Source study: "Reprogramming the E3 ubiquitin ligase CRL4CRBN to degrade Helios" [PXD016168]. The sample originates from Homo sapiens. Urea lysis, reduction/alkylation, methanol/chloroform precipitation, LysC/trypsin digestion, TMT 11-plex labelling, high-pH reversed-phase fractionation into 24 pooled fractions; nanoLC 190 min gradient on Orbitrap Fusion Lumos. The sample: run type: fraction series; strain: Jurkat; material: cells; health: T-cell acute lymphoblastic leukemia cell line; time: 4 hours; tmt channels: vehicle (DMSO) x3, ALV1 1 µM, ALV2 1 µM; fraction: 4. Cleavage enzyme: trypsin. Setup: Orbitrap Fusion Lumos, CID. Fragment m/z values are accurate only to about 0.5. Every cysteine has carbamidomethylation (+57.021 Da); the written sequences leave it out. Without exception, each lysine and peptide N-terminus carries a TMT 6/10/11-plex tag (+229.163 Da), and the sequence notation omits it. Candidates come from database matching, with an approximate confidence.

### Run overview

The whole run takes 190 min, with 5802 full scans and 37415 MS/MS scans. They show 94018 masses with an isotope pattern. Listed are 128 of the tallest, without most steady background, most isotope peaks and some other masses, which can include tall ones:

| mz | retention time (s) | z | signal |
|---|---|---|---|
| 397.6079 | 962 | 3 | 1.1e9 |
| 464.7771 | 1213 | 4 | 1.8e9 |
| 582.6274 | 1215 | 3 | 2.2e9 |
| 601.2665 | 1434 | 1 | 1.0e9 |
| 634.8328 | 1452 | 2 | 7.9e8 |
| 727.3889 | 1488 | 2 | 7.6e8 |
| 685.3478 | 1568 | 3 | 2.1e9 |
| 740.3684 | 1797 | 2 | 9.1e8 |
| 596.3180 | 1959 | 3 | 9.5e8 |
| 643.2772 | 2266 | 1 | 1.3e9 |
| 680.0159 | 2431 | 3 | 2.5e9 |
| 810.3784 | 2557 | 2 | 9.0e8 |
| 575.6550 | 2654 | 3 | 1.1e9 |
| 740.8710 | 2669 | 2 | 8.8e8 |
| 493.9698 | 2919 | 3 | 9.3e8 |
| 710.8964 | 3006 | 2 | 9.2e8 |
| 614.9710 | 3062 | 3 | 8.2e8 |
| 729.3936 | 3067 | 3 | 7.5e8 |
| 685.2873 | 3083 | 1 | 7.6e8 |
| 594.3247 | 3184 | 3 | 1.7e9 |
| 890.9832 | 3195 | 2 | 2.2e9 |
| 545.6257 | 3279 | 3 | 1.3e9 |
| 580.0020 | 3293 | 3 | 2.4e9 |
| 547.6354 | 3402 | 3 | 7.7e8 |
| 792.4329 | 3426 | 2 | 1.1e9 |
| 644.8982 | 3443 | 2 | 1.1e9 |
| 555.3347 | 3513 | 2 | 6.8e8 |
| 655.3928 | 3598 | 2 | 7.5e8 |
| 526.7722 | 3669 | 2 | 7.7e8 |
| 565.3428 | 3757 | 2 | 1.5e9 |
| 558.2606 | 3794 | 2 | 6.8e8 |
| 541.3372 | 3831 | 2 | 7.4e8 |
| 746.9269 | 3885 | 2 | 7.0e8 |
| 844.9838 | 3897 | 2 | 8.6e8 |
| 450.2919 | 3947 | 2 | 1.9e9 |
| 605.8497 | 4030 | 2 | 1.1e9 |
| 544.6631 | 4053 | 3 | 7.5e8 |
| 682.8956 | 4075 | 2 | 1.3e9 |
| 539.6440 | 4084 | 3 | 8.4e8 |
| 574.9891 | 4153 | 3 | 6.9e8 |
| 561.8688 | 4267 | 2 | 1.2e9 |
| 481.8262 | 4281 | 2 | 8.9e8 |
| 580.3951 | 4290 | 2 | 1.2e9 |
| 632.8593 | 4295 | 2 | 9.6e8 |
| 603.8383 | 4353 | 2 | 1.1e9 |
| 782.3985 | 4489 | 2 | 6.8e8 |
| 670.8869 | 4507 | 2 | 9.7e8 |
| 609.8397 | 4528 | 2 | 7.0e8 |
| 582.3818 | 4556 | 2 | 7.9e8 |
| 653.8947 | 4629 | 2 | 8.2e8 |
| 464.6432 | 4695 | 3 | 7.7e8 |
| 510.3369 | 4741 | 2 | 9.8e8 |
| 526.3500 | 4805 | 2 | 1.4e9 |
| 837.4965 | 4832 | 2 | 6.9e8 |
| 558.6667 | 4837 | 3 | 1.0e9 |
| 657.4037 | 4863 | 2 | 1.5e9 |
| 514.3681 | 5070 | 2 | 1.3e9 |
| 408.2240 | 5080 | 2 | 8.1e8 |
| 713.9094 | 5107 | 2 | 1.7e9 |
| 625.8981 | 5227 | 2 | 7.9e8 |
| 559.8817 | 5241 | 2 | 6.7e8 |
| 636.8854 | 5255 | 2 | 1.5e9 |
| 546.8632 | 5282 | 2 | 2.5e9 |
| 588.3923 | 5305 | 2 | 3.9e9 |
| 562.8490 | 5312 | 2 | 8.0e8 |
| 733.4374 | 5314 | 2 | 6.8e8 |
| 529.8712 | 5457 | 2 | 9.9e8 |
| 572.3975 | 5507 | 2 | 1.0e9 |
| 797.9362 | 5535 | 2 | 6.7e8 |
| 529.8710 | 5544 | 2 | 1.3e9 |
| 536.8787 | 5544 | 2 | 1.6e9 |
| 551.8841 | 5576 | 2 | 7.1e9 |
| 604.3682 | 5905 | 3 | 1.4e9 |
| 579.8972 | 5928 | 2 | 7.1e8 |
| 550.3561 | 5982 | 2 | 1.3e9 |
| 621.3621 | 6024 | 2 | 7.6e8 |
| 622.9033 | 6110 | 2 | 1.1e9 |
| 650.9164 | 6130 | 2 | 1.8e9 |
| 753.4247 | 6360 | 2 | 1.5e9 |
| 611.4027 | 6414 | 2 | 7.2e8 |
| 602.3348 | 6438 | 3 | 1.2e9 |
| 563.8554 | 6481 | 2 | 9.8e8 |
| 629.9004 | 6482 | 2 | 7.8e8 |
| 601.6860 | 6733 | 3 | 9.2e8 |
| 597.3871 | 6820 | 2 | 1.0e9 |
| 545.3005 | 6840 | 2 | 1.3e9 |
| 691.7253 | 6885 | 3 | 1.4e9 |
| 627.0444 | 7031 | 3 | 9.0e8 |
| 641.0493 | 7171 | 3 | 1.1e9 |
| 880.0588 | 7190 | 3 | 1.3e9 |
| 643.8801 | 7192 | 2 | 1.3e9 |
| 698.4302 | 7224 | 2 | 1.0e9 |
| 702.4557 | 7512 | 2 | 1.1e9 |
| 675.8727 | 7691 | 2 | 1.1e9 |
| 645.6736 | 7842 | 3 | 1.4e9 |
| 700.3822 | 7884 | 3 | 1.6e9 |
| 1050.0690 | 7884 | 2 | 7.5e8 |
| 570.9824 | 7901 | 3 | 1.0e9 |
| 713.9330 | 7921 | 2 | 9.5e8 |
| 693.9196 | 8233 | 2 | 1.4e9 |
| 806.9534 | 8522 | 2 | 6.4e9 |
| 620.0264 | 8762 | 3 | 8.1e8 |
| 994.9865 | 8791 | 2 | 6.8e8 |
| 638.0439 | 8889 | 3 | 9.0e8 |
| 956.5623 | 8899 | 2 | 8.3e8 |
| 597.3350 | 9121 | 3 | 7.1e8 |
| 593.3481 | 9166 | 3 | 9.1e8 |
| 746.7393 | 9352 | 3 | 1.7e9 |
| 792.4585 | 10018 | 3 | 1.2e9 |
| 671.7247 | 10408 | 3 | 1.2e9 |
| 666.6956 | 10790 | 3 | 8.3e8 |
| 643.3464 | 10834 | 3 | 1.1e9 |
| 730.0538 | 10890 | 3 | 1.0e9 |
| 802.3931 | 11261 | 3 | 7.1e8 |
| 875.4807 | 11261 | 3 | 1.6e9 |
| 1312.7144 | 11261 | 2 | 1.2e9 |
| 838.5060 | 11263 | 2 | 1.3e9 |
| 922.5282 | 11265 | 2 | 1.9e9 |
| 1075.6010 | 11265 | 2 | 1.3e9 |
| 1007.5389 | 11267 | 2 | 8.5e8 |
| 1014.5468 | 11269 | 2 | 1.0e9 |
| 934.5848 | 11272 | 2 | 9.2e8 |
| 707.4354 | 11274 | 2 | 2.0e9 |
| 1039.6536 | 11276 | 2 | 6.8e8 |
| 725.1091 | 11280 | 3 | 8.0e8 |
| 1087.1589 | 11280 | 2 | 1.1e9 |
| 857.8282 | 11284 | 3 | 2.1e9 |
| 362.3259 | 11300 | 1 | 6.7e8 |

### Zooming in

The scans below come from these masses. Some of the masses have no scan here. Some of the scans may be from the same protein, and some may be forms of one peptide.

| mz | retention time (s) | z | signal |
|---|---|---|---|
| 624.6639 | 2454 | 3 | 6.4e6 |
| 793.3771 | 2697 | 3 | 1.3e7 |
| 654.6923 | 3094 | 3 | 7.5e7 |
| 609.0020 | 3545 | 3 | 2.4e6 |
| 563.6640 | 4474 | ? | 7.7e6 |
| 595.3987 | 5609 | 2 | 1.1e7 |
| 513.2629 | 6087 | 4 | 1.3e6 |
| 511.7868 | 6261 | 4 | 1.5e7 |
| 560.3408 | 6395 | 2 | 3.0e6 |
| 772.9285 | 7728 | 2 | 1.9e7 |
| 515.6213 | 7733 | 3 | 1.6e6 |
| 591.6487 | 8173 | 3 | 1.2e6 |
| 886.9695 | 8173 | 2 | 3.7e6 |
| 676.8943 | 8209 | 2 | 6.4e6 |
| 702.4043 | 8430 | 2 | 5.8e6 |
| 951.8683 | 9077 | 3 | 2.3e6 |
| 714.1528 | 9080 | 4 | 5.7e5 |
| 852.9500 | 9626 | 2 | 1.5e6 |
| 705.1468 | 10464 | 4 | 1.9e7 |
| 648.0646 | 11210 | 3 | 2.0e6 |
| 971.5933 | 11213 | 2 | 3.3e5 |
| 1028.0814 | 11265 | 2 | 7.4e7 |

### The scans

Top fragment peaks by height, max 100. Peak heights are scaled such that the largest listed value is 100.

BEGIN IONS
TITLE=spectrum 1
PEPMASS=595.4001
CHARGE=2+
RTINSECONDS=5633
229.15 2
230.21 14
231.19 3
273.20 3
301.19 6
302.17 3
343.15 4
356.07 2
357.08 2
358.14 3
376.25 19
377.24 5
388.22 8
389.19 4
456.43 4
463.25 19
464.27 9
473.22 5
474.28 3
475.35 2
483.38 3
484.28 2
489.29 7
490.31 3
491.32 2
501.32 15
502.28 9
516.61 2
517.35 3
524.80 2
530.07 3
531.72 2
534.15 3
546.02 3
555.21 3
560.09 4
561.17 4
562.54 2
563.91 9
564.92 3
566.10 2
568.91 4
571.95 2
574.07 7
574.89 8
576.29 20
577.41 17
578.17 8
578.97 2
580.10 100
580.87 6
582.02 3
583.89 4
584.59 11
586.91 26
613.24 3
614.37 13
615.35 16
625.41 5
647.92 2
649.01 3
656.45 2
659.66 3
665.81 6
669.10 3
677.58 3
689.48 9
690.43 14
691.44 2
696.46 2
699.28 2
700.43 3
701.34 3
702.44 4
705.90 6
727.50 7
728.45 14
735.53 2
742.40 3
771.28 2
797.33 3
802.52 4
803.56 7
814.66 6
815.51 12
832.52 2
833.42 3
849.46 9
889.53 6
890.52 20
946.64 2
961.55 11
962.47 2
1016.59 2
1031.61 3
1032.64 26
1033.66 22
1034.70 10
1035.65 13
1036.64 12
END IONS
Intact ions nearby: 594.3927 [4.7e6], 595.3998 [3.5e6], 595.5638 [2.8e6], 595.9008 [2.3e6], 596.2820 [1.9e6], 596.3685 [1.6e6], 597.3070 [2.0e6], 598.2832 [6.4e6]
Assignments:
376.25 → y(1)
463.25 → y(2)
576.29 → y(3)
689.48 → y(4)
802.52 → y(5)
889.53 → y(6)
301.19 → b(1)
388.22 → b(2)
501.32 → b(3)
614.37 → b(4)
727.50 → b(5)
483.38 → b(3)-H2O
273.20 → a(1)
473.22 → a(3)
377.24 → y(1) M+1
Likeliest peptide: ASILLSK
Est. probability: 0.90
Also possible: ASLLLSK (0.05)

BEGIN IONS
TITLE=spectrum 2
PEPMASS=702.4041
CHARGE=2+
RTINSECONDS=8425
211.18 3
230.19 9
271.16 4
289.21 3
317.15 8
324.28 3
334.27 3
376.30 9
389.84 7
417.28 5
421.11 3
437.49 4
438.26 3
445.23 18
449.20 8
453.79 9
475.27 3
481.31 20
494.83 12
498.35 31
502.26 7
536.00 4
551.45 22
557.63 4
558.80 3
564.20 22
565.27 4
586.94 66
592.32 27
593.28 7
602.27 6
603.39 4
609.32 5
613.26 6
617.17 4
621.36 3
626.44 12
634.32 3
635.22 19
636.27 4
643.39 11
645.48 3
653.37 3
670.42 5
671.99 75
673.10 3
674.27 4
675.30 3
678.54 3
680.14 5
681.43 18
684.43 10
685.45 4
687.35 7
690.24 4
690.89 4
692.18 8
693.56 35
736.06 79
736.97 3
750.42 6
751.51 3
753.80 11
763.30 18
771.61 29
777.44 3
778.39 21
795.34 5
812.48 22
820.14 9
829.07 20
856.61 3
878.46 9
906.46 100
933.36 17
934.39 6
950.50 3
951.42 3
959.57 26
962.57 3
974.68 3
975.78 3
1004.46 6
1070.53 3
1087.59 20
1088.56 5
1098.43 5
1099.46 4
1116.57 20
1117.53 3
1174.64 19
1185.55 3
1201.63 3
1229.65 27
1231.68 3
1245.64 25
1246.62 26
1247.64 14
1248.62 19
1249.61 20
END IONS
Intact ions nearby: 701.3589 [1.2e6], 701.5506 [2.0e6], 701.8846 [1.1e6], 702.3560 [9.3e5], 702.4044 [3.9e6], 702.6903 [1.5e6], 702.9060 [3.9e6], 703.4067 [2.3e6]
Assignments:
498.35 → y(4)
626.44 → y(5)
812.48 → y(6)
959.57 → y(7)
1087.59 → y(8)
317.15 → b(1)
445.23 → b(2)
592.32 → b(3)
778.39 → b(4)
906.46 → b(5)
1116.57 → b(7)
1229.65 → b(8)
271.16 → y(2)-NH3
481.31 → y(4)-NH3
609.32 → y(5)-NH3
1070.53 → y(8)-NH3
289.21 → a(1)
417.28 → a(2)
564.20 → a(3)
750.42 → a(4)
878.46 → a(5)
693.56 → precursor-H2O^2
593.28 → b(3) M+1
1117.53 → b(7) M+1
Likeliest peptide: SQFWQPLLR
Est. probability: 0.99

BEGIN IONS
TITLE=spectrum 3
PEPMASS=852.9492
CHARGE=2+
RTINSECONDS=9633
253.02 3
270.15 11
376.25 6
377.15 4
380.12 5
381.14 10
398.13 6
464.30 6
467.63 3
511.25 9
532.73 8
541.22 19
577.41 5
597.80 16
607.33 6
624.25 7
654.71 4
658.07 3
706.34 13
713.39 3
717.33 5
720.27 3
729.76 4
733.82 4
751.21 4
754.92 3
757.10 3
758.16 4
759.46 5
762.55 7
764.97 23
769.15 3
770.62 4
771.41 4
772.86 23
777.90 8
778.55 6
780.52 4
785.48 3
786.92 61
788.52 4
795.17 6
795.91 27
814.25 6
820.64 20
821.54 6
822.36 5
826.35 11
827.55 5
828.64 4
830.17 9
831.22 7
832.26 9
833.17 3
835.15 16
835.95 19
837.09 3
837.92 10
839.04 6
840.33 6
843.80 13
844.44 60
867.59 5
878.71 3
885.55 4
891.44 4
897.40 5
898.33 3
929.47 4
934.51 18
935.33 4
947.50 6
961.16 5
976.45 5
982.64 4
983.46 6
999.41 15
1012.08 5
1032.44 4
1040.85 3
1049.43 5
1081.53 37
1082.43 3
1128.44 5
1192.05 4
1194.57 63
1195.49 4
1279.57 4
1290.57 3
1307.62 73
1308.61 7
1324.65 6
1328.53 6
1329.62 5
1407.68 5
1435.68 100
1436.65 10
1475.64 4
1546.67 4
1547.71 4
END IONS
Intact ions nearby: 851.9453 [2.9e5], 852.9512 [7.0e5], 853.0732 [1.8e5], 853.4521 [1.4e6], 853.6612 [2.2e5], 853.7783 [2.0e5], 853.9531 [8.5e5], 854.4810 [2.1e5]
Assignments:
270.15 → y(2)
398.13 → y(3)
511.25 → y(4)
624.25 → y(5)
771.41 → y(6)
885.55 → y(7)
999.41 → y(8)
1128.44 → y(9)
1328.53 → y(11)
464.30 → b(2)
577.41 → b(3)
706.34 → b(4)
820.64 → b(5)
934.51 → b(6)
1081.53 → b(7)
1194.57 → b(8)
1307.62 → b(9)
1435.68 → b(10)
786.92 → b(11)^2
253.02 → y(2)-NH3
380.12 → y(3)-H2O
381.14 → y(3)-NH3
607.33 → y(5)-NH3
1290.57 → b(9)-NH3
843.80 → precursor-H2O^2
821.54 → b(5) M+1
935.33 → b(6) M+1
1082.43 → b(7) M+1
1195.49 → b(8) M+1
1308.61 → b(9) M+1
1329.62 → y(11) M+1
1436.65 → b(10) M+1
Likeliest peptide: FSLENNFLLQHN
Est. probability: 0.99

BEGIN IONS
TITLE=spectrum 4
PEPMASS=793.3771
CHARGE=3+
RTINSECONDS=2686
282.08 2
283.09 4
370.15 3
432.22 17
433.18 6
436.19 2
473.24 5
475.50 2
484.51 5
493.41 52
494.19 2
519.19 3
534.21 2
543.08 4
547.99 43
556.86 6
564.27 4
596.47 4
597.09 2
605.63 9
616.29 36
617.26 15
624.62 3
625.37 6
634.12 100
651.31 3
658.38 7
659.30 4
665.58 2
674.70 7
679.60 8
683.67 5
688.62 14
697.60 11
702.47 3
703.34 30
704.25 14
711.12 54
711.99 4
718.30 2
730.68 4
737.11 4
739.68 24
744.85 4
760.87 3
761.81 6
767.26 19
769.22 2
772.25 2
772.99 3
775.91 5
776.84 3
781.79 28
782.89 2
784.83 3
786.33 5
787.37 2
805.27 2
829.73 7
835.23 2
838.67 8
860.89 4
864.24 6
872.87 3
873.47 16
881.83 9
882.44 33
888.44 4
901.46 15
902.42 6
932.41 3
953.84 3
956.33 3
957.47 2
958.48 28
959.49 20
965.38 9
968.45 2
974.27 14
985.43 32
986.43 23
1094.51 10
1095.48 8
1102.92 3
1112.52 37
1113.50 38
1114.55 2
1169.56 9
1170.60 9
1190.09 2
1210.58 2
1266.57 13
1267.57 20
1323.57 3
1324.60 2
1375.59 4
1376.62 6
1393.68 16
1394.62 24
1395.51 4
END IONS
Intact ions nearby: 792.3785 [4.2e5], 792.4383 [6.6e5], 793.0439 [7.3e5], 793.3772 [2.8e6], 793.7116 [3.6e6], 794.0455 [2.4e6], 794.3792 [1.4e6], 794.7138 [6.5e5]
Assignments:
432.22 → y(3)
519.19 → y(4)
616.29 → y(5)
703.34 → y(6)
888.44 → y(8)
985.43 → y(9)
493.41 → y(9)^2
1169.56 → y(11)
1266.57 → y(12)
634.12 → y(12)^2
1323.57 → y(13)
711.12 → y(14)^2
739.68 → y(15)^2
860.89 → y(17)^2
473.24 → b(2)
658.38 → b(4)
786.33 → b(5)
901.46 → b(6)
958.48 → b(7)
1112.52 → b(9)
605.63 → b(10)^2
1393.68 → b(12)
697.60 → b(12)^2
881.83 → b(16)^2
974.27 → b(18)^2
968.45 → y(9)-NH3
1094.51 → b(9)-H2O
1376.62 → b(12)-NH3
688.62 → b(12)-H2O^2
433.18 → y(3) M+1
617.26 → y(5) M+1
659.30 → b(4) M+1
704.25 → y(6) M+1
787.37 → b(5) M+1
902.42 → b(6) M+1
959.49 → b(7) M+1
986.43 → y(9) M+1
1324.60 → y(13) M+1
Likeliest peptide: GWGQQDGPGPPSPGQSPSPCR
Est. probability: 0.99

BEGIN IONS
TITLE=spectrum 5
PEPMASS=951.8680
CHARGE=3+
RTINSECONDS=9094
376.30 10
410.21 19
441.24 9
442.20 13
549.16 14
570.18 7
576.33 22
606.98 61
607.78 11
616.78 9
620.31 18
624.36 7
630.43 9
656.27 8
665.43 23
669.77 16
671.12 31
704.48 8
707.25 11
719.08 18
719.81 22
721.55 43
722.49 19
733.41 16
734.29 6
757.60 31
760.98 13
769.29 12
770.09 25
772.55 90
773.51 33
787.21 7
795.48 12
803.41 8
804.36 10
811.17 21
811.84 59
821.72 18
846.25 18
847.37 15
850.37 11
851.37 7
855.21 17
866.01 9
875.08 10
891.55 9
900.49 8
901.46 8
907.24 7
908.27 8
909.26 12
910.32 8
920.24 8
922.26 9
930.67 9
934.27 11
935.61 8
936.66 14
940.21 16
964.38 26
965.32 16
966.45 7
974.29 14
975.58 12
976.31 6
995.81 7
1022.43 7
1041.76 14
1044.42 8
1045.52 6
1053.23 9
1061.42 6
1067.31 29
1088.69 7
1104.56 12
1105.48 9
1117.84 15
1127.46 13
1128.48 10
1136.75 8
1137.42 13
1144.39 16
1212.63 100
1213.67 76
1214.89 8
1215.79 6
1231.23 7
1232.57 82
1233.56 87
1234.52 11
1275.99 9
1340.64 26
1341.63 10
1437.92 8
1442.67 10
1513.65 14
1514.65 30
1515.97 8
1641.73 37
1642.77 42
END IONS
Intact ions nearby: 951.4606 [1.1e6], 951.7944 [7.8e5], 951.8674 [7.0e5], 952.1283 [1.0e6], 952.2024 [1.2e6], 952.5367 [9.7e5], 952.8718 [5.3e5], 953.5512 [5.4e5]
Assignments:
376.30 → y(1)
576.33 → y(3)
772.55 → y(5)
900.49 → y(6)
1044.42 → y(8)
1212.63 → y(10)
606.98 → y(10)^2
1340.64 → y(11)
671.12 → y(11)^2
811.84 → y(14)^2
1117.84 → y(19)^2
620.31 → b(3)
733.41 → b(4)
975.58 → b(6)
1104.56 → b(7)
1232.57 → b(8)
1442.67 → b(10)
757.60 → b(11)^2
1641.73 → b(12)
821.72 → b(12)^2
1041.76 → b(17)^2
940.21 → y(16)^2 or b(15)-H2O^2
734.29 → b(4) M+1
773.51 → y(5) M+1
1045.52 → y(8) M+1
1105.48 → b(7) M+1
1213.67 → y(10) M+1
1341.63 → y(11) M+1
1642.77 → b(12) M+1
Likeliest peptide: YNILNQEQPLAQPASGQPVSLK
Est. probability: 0.99

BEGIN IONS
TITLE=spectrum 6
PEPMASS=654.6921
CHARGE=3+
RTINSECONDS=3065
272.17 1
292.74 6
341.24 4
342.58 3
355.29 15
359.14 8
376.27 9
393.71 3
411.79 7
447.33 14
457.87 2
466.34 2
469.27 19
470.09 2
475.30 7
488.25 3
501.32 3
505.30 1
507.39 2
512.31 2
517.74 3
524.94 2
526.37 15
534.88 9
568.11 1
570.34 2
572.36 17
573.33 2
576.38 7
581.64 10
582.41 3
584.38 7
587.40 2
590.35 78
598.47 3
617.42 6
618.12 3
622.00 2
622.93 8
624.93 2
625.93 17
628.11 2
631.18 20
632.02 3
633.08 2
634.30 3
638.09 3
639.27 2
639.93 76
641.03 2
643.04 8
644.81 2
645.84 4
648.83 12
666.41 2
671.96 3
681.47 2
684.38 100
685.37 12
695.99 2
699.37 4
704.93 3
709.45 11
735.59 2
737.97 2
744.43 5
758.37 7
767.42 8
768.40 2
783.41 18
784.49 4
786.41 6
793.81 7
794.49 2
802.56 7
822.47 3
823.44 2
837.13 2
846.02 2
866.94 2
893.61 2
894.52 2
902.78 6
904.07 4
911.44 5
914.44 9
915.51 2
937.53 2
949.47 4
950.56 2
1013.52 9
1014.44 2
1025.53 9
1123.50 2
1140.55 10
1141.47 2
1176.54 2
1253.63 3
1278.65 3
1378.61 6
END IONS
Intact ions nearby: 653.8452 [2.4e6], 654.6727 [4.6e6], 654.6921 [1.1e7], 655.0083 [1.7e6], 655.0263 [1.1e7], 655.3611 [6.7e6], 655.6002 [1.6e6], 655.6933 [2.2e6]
Assignments:
359.14 → y(3)
488.25 → y(4)
684.38 → y(6)
783.41 → y(7)
911.44 → y(8)
1025.53 → y(9)
1140.55 → y(10)
1253.63 → y(11)
501.32 → b(3)
572.36 → b(4)
709.45 → b(5)
355.29 → b(5)^2
822.47 → b(6)
411.79 → b(6)^2
469.27 → b(7)^2
526.37 → b(8)^2
590.35 → b(9)^2
1278.65 → b(10)
639.93 → b(10)^2
737.97 → b(12)^2
802.56 → b(13)^2
341.24 → y(3)-H2O
447.33 → y(8)-H2O^2
581.64 → b(9)-H2O^2 or b(9)-NH3^2
631.18 → b(10)-H2O^2 or b(10)-NH3^2
648.83 → precursor-H2O^3
573.33 → b(4) M+1
685.37 → y(6) M+1
784.49 → y(7) M+1
823.44 → b(6) M+1
1141.47 → y(10) M+1
Likeliest peptide: SIAAHLDNQVPVESPR
Est. probability: 0.99

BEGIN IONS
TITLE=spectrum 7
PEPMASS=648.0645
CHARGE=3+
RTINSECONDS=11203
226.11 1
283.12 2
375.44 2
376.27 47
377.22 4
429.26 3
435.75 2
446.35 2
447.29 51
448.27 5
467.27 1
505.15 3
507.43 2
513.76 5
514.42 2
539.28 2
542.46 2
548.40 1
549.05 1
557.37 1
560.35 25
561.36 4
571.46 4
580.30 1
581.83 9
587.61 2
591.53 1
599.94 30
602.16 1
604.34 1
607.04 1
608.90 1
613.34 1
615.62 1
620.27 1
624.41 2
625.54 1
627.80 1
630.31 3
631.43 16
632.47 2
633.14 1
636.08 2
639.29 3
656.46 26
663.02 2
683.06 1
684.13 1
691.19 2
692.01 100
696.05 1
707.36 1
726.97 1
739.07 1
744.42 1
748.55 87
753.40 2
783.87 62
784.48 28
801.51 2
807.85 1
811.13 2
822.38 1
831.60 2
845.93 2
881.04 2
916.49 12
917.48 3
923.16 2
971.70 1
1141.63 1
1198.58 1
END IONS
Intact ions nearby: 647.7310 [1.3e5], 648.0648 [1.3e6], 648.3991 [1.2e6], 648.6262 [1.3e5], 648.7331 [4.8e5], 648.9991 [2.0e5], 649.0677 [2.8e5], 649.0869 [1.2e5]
Assignments:
376.27 → y(1)
447.29 → y(2)
560.35 → y(3)
631.43 → y(4)
513.76 → y(8)^2
624.41 → b(4)
916.49 → b(6)
571.46 → b(8)^2
599.94 → b(9)^2
656.46 → b(10)^2
692.01 → b(11)^2
748.55 → b(12)^2
783.87 → b(13)^2
429.26 → y(2)-H2O
542.46 → y(3)-H2O
377.22 → y(1) M+1
448.27 → y(2) M+1
561.36 → y(3) M+1
625.54 → b(4) M+1
632.47 → y(4) M+1
917.48 → b(6) M+1
Likeliest peptide: LAPIT[Formyl]YPQGLALAK
Est. probability: 0.85
Also possible: other (0.15)

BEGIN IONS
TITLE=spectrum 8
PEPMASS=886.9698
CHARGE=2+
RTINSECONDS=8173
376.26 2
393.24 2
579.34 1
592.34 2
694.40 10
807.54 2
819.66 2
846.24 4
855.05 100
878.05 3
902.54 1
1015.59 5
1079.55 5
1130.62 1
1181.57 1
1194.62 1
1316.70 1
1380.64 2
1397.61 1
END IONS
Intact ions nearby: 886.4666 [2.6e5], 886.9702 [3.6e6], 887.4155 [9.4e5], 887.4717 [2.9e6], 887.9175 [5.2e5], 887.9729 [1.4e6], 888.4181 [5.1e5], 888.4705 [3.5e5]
Assignments:
376.26 → y(1)
592.34 → y(3)
819.66 → y(5)
1079.55 → y(7)
1194.62 → y(8)
393.24 → b(1)
579.34 → b(2)
694.40 → b(3)
1181.57 → b(7)
1397.61 → b(9)
878.05 → precursor-H2O^2
Likeliest peptide: YWDLM[Oxidation]NLSEK
Est. probability: 0.99

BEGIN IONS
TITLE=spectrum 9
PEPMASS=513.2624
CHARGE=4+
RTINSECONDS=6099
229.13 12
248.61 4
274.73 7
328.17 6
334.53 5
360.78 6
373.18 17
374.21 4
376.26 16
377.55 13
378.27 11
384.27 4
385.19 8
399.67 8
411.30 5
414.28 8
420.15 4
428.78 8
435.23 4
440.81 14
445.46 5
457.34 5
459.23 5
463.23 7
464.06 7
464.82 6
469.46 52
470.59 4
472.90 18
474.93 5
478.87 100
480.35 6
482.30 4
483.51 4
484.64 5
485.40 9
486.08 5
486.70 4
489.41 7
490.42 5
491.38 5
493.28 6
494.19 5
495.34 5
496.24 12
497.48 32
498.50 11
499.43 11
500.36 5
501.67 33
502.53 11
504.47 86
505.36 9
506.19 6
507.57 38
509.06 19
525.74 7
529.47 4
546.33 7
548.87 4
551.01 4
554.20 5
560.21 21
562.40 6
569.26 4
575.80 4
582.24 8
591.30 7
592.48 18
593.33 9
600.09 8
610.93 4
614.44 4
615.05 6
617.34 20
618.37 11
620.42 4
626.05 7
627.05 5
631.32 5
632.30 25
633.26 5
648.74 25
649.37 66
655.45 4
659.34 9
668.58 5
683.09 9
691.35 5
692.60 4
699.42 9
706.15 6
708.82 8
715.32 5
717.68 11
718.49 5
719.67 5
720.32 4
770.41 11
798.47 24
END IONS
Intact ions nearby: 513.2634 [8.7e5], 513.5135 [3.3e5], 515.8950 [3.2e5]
Assignments: none
Likeliest peptide: unidentified

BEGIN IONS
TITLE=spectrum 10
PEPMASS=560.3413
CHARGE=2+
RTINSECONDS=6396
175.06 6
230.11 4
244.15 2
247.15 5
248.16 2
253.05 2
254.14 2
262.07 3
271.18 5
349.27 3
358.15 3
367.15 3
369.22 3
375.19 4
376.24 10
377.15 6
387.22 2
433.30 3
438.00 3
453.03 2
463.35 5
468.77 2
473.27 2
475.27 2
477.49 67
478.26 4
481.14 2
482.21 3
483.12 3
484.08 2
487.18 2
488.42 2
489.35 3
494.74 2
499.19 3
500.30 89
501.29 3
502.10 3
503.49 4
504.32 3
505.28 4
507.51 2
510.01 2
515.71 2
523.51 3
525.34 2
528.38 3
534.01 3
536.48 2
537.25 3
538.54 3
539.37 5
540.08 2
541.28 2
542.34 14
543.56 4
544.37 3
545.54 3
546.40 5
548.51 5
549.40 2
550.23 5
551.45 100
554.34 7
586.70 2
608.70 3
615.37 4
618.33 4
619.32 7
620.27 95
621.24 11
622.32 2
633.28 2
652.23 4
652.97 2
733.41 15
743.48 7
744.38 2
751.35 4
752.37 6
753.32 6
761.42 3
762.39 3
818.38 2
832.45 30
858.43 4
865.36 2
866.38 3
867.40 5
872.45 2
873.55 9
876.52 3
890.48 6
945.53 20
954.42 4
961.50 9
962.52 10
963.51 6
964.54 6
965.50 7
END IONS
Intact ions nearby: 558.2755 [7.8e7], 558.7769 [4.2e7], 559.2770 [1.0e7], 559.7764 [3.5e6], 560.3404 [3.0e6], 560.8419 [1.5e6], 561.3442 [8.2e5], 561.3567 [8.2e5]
Assignments:
175.06 → y(1)
387.22 → y(3)
500.30 → y(4)
615.37 → y(5)
743.48 → y(6)
505.28 → b(2)
620.27 → b(3)
733.41 → b(4)
832.45 → b(5)
945.53 → b(6)
271.18 → y(2)-NH3
369.22 → y(3)-H2O
487.18 → b(2)-H2O
349.27 → a(1)
551.45 → precursor-H2O^2
501.29 → y(4) M+1
621.24 → b(3) M+1
744.38 → y(6) M+1
Likeliest peptide: FQDLVLR
Est. probability: 0.99

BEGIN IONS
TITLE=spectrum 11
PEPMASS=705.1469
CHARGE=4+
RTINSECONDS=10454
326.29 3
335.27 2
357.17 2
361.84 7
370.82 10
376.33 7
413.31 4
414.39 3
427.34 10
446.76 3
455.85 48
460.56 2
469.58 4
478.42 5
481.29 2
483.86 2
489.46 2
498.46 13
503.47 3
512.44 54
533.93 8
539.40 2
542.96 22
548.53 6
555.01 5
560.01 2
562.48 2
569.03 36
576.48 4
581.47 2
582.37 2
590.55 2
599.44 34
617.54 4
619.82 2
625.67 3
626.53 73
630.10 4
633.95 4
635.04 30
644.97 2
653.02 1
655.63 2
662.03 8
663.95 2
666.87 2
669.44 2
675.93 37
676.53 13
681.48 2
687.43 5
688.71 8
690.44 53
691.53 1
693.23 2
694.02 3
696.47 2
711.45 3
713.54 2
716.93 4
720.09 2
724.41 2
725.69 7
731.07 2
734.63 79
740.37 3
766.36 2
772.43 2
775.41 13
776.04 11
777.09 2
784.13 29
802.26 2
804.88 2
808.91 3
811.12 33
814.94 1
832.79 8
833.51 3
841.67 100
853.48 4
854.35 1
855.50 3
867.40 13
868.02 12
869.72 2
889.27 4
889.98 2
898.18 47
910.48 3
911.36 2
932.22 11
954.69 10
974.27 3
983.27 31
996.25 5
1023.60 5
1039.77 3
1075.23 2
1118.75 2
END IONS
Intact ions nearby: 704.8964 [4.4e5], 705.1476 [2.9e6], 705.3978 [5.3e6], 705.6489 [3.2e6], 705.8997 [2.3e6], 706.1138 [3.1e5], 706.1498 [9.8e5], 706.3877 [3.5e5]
Assignments:
376.33 → y(1)
489.46 → y(2)
576.48 → y(3)
542.96 → y(7)^2
635.04 → y(9)^2
734.63 → y(11)^2
784.13 → y(12)^2
841.67 → y(13)^2
898.18 → y(14)^2
954.69 → y(15)^2
983.27 → y(16)^2
1039.77 → y(17)^2
1075.23 → y(18)^2
481.29 → b(2)
740.37 → b(5)
370.82 → b(5)^2
853.48 → b(6)
427.34 → b(6)^2
910.48 → b(7)
455.85 → b(7)^2
1023.60 → b(8)
512.44 → b(8)^2
569.03 → b(9)^2
626.53 → b(10)^2
675.93 → b(11)^2
811.12 → b(14)^2
867.40 → b(15)^2
932.22 → b(16)^2
599.44 → y(8)^2 or y(14)^3
832.79 → y(13)-H2O^2 or y(13)-NH3^2
854.35 → b(6) M+1
911.36 → b(7) M+1
Likeliest peptide: NHTSALGLLDVAQALEQNHSLK
Est. probability: 0.99

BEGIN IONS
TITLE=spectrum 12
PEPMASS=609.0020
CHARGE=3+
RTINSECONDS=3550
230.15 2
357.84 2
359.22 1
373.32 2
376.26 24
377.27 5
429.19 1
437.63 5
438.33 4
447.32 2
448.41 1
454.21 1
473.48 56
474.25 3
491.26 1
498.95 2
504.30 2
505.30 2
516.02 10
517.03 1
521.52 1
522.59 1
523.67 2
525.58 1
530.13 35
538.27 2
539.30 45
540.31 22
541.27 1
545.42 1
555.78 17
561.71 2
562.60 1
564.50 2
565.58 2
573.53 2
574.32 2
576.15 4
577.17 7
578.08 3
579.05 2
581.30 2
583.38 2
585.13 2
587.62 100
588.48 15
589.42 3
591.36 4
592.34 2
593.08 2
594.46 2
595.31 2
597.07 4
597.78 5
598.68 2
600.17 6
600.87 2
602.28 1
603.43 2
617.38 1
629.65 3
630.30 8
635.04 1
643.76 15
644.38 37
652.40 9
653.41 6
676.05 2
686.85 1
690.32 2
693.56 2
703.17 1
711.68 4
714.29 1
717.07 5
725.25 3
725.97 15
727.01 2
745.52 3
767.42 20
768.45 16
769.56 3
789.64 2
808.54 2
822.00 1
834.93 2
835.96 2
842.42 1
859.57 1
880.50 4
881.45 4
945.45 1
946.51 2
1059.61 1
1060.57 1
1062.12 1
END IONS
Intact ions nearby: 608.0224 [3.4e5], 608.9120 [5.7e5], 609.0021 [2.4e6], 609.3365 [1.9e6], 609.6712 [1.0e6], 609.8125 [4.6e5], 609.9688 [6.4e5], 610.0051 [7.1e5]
Assignments:
376.26 → y(1)
539.30 → y(2)
652.40 → y(3)
767.42 → y(4)
880.50 → y(5)
745.52 → b(4)
373.32 → b(4)^2
437.63 → b(5)^2
473.48 → b(6)^2
530.13 → b(7)^2
587.62 → b(8)^2
643.76 → b(9)^2
725.25 → b(10)^2
377.27 → y(1) M+1
Likeliest peptide: SHYQEAIDIYK
Est. probability: 0.99

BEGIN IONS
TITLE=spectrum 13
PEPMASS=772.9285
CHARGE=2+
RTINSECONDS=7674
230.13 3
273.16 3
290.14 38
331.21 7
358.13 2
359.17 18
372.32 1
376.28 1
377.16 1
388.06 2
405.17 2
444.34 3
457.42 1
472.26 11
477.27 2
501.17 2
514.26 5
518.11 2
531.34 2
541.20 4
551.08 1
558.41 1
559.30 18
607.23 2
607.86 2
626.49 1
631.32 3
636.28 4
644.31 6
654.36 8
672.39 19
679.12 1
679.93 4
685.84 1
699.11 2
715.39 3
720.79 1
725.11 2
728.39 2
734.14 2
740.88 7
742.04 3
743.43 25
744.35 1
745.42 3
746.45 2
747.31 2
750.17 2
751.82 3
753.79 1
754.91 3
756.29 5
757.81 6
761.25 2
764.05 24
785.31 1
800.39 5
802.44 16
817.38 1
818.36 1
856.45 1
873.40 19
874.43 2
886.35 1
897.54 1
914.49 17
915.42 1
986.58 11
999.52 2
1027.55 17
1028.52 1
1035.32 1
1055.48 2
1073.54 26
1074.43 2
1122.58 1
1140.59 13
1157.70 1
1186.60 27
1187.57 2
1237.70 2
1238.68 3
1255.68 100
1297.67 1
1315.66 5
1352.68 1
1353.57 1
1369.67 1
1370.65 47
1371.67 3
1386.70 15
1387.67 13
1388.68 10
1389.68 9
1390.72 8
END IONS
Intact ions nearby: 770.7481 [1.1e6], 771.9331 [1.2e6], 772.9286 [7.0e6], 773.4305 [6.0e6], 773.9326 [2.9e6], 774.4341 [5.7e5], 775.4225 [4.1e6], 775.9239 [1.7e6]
Assignments:
290.14 → y(2)
405.17 → y(3)
518.11 → y(4)
631.32 → y(5)
745.42 → y(6)
802.44 → y(7)
873.40 → y(8)
986.58 → y(9)
1073.54 → y(10)
1186.60 → y(11)
359.17 → b(1)
472.26 → b(2)
559.30 → b(3)
672.39 → b(4)
743.43 → b(5)
800.39 → b(6)
914.49 → b(7)
1027.55 → b(8)
1140.59 → b(9)
1255.68 → b(10)
1370.65 → b(11)
273.16 → y(2)-NH3
501.17 → y(4)-NH3
728.39 → y(6)-NH3
541.20 → b(3)-H2O
654.36 → b(4)-H2O
1237.70 → b(10)-H2O
1238.68 → b(10)-NH3
331.21 → a(1)
444.34 → a(2)
644.31 → a(4)
715.39 → a(5)
999.52 → a(8)
764.05 → precursor-H2O^2
744.35 → b(5) M+1
874.43 → y(8) M+1
915.42 → b(7) M+1
1028.52 → b(8) M+1
1074.43 → y(10) M+1
1187.57 → y(11) M+1
1371.67 → b(11) M+1
Likeliest peptide: ELSLAGNLLDDR
Est. probability: 0.99

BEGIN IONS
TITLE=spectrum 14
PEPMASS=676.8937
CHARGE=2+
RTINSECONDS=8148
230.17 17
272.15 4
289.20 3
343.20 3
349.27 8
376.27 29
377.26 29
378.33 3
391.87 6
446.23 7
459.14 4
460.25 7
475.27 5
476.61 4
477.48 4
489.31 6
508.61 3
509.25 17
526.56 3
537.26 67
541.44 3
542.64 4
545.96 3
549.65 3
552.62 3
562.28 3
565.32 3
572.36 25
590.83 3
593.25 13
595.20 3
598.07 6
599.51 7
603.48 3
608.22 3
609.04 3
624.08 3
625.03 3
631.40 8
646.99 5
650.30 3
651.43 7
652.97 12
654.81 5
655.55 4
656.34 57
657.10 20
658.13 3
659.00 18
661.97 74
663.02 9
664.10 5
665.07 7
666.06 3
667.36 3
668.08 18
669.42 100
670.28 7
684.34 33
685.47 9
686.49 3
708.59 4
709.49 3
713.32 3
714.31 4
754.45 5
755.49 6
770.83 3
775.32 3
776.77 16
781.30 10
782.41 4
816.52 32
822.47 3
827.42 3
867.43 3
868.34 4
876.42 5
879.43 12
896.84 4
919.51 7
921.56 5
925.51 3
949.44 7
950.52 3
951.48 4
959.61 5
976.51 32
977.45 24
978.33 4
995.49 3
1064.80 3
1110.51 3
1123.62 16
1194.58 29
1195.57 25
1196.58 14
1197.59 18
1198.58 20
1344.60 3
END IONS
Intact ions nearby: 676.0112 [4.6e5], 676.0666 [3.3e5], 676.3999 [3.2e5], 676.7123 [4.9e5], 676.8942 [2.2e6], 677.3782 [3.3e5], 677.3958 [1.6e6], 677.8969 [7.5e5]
Assignments:
376.27 → y(1)
475.27 → y(2)
572.36 → y(3)
669.42 → y(4)
816.52 → y(5)
976.51 → y(6)
377.26 → b(1)
537.26 → b(2)
684.34 → b(3)
781.30 → b(4)
651.43 → y(4)-H2O
349.27 → a(1)
509.25 → a(2)
656.34 → a(3)
668.08 → precursor-H2O^2
378.33 → b(1) M+1
670.28 → y(4) M+1
685.47 → b(3) M+1
782.41 → b(4) M+1
Likeliest peptide: FCFPPVK
Est. probability: 0.99

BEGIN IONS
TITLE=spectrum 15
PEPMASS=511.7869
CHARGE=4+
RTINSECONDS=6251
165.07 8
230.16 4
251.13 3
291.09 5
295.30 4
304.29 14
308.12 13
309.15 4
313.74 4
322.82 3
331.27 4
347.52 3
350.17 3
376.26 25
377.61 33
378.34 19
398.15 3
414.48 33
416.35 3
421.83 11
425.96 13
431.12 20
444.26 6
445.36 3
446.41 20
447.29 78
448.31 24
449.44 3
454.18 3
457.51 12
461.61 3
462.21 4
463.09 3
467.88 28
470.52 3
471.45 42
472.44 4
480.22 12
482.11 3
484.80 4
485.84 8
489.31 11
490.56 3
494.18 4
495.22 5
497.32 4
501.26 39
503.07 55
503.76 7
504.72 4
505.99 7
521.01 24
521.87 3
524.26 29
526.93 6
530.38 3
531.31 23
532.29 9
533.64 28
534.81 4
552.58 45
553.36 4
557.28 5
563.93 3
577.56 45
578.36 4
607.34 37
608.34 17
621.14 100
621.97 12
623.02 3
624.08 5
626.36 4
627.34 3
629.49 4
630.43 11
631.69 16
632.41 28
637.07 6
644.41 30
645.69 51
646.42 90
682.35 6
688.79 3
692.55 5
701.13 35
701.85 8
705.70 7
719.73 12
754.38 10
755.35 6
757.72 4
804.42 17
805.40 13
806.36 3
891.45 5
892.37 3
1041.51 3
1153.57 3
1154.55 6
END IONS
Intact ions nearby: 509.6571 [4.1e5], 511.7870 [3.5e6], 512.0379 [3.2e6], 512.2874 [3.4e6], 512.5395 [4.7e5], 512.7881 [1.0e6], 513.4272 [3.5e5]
Assignments:
376.26 → y(1)
447.29 → y(2)
607.34 → y(3)
304.29 → y(3)^2
754.38 → y(4)
377.61 → y(4)^2
891.45 → y(5)
446.41 → y(5)^2
503.07 → y(6)^2
552.58 → y(7)^2
621.14 → y(8)^2
414.48 → y(8)^3
701.13 → y(9)^2
467.88 → y(9)^3
331.27 → b(1)
444.26 → b(2)
531.31 → b(3)
644.41 → b(4)
804.42 → b(5)
471.45 → b(6)^2
521.01 → b(7)^2
1153.57 → b(8)
577.56 → b(8)^2
645.69 → b(9)^2
431.12 → b(9)^3
719.73 → b(10)^2
480.22 → b(10)^3
626.36 → b(4)-H2O
416.35 → a(2)
448.31 → y(2) M+1
532.29 → b(3) M+1
608.34 → y(3) M+1
755.35 → y(4) M+1
892.37 → y(5) M+1
Likeliest peptide: TLSLCHVIHFCAK
Est. probability: 0.99

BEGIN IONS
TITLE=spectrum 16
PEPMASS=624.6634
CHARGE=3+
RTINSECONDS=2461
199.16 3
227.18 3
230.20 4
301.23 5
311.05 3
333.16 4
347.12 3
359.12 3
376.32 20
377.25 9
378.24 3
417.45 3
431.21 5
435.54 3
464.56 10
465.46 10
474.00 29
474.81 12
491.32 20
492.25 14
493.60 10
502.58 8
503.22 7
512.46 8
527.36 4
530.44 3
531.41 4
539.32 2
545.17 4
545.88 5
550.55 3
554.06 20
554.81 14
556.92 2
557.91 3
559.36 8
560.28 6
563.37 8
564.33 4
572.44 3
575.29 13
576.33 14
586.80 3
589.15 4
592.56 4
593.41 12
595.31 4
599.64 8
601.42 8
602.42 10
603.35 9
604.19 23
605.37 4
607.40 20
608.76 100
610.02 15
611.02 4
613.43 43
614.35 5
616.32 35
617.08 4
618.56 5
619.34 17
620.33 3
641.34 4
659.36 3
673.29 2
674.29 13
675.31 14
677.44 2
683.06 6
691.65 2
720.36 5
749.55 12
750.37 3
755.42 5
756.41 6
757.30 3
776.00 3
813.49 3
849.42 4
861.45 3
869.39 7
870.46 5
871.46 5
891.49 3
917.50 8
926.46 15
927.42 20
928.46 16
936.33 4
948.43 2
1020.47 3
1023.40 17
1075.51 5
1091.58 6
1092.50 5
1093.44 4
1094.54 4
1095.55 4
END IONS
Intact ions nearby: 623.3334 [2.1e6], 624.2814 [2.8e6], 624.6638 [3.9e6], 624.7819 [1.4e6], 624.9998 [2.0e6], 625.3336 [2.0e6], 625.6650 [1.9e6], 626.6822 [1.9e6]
Assignments:
376.32 → y(1)
491.32 → y(2)
619.34 → y(3)
849.42 → y(5)
474.00 → y(6)^2
502.58 → y(7)^2
559.36 → y(9)^2
616.32 → y(10)^2
673.29 → y(11)^2
301.23 → b(1)
527.36 → b(3)
755.42 → b(5)
869.39 → b(7)
926.46 → b(8)
1023.40 → b(9)
512.46 → b(9)^2
602.42 → y(3)-NH3
620.33 → y(3) M+1
Likeliest peptide: APELDGGGPTEQDK
Est. probability: 0.99

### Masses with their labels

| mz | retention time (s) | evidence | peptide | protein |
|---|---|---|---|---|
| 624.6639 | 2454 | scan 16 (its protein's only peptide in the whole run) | APELDGGGPTEQDK | RALGAPA2 (rests on one peptide) |
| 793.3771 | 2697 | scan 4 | GWGQQDGPGPPSPGQSPSPCR | CARMIL2 |
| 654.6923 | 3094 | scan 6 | SIAAHLDNQVPVESPR | DAP3 |
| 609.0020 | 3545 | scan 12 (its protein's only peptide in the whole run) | SHYQEAIDIYK | IFT56 (rests on one peptide) |
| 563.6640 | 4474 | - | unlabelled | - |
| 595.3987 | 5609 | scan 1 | ASILLSK | UNC45A (or a close relative) |
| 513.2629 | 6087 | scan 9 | unlabelled | - |
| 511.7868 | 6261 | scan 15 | TLSLCHVIHFCAK | DAP3 |
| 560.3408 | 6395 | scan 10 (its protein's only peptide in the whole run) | FQDLVLR | DYRK1B (rests on one peptide) |
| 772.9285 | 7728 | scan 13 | ELSLAGNLLDDR | CARMIL2 |
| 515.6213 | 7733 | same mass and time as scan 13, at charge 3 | ELSLAGNLLDDR | CARMIL2 |
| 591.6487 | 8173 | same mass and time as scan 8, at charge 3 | YWDLM[Oxidation]NLSEK | GTPBP4 |
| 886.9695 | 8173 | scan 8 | YWDLM[Oxidation]NLSEK | GTPBP4 |
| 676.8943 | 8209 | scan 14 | FCFPPVK | GNE |
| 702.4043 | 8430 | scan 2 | SQFWQPLLR | LAS1L |
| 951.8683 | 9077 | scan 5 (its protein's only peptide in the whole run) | YNILNQEQPLAQPASGQPVSLK | GPA33 (rests on one peptide) |
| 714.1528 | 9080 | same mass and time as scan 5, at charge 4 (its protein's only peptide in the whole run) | YNILNQEQPLAQPASGQPVSLK | GPA33 (rests on one peptide) |
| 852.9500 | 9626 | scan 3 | FSLENNFLLQHN | STAT1 |
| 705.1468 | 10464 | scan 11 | NHTSALGLLDVAQALEQNHSLK | CARMIL2 |
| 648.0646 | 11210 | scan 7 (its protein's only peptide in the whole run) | LAPIT[Formyl]YPQGLALAK | RAC2 (rests on one peptide) |
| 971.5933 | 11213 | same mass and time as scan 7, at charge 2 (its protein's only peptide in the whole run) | LAPIT[Formyl]YPQGLALAK | RAC2 (rests on one peptide) |
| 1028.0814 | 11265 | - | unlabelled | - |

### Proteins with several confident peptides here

- Scans 4, 11 and 13: 3 peptides of Capping protein, Arp2/3 and myosin-I linker protein 2 (CARMIL2, Q6F5E8). These scans cover residues 279-290, 647-668 and 1304-1324 of its 1435 residues.
- Scans 6 and 15: 2 peptides of Small ribosomal subunit protein mS29 (DAP3, P51398). These scans cover residues 31-46 and 135-147 of its 398 residues.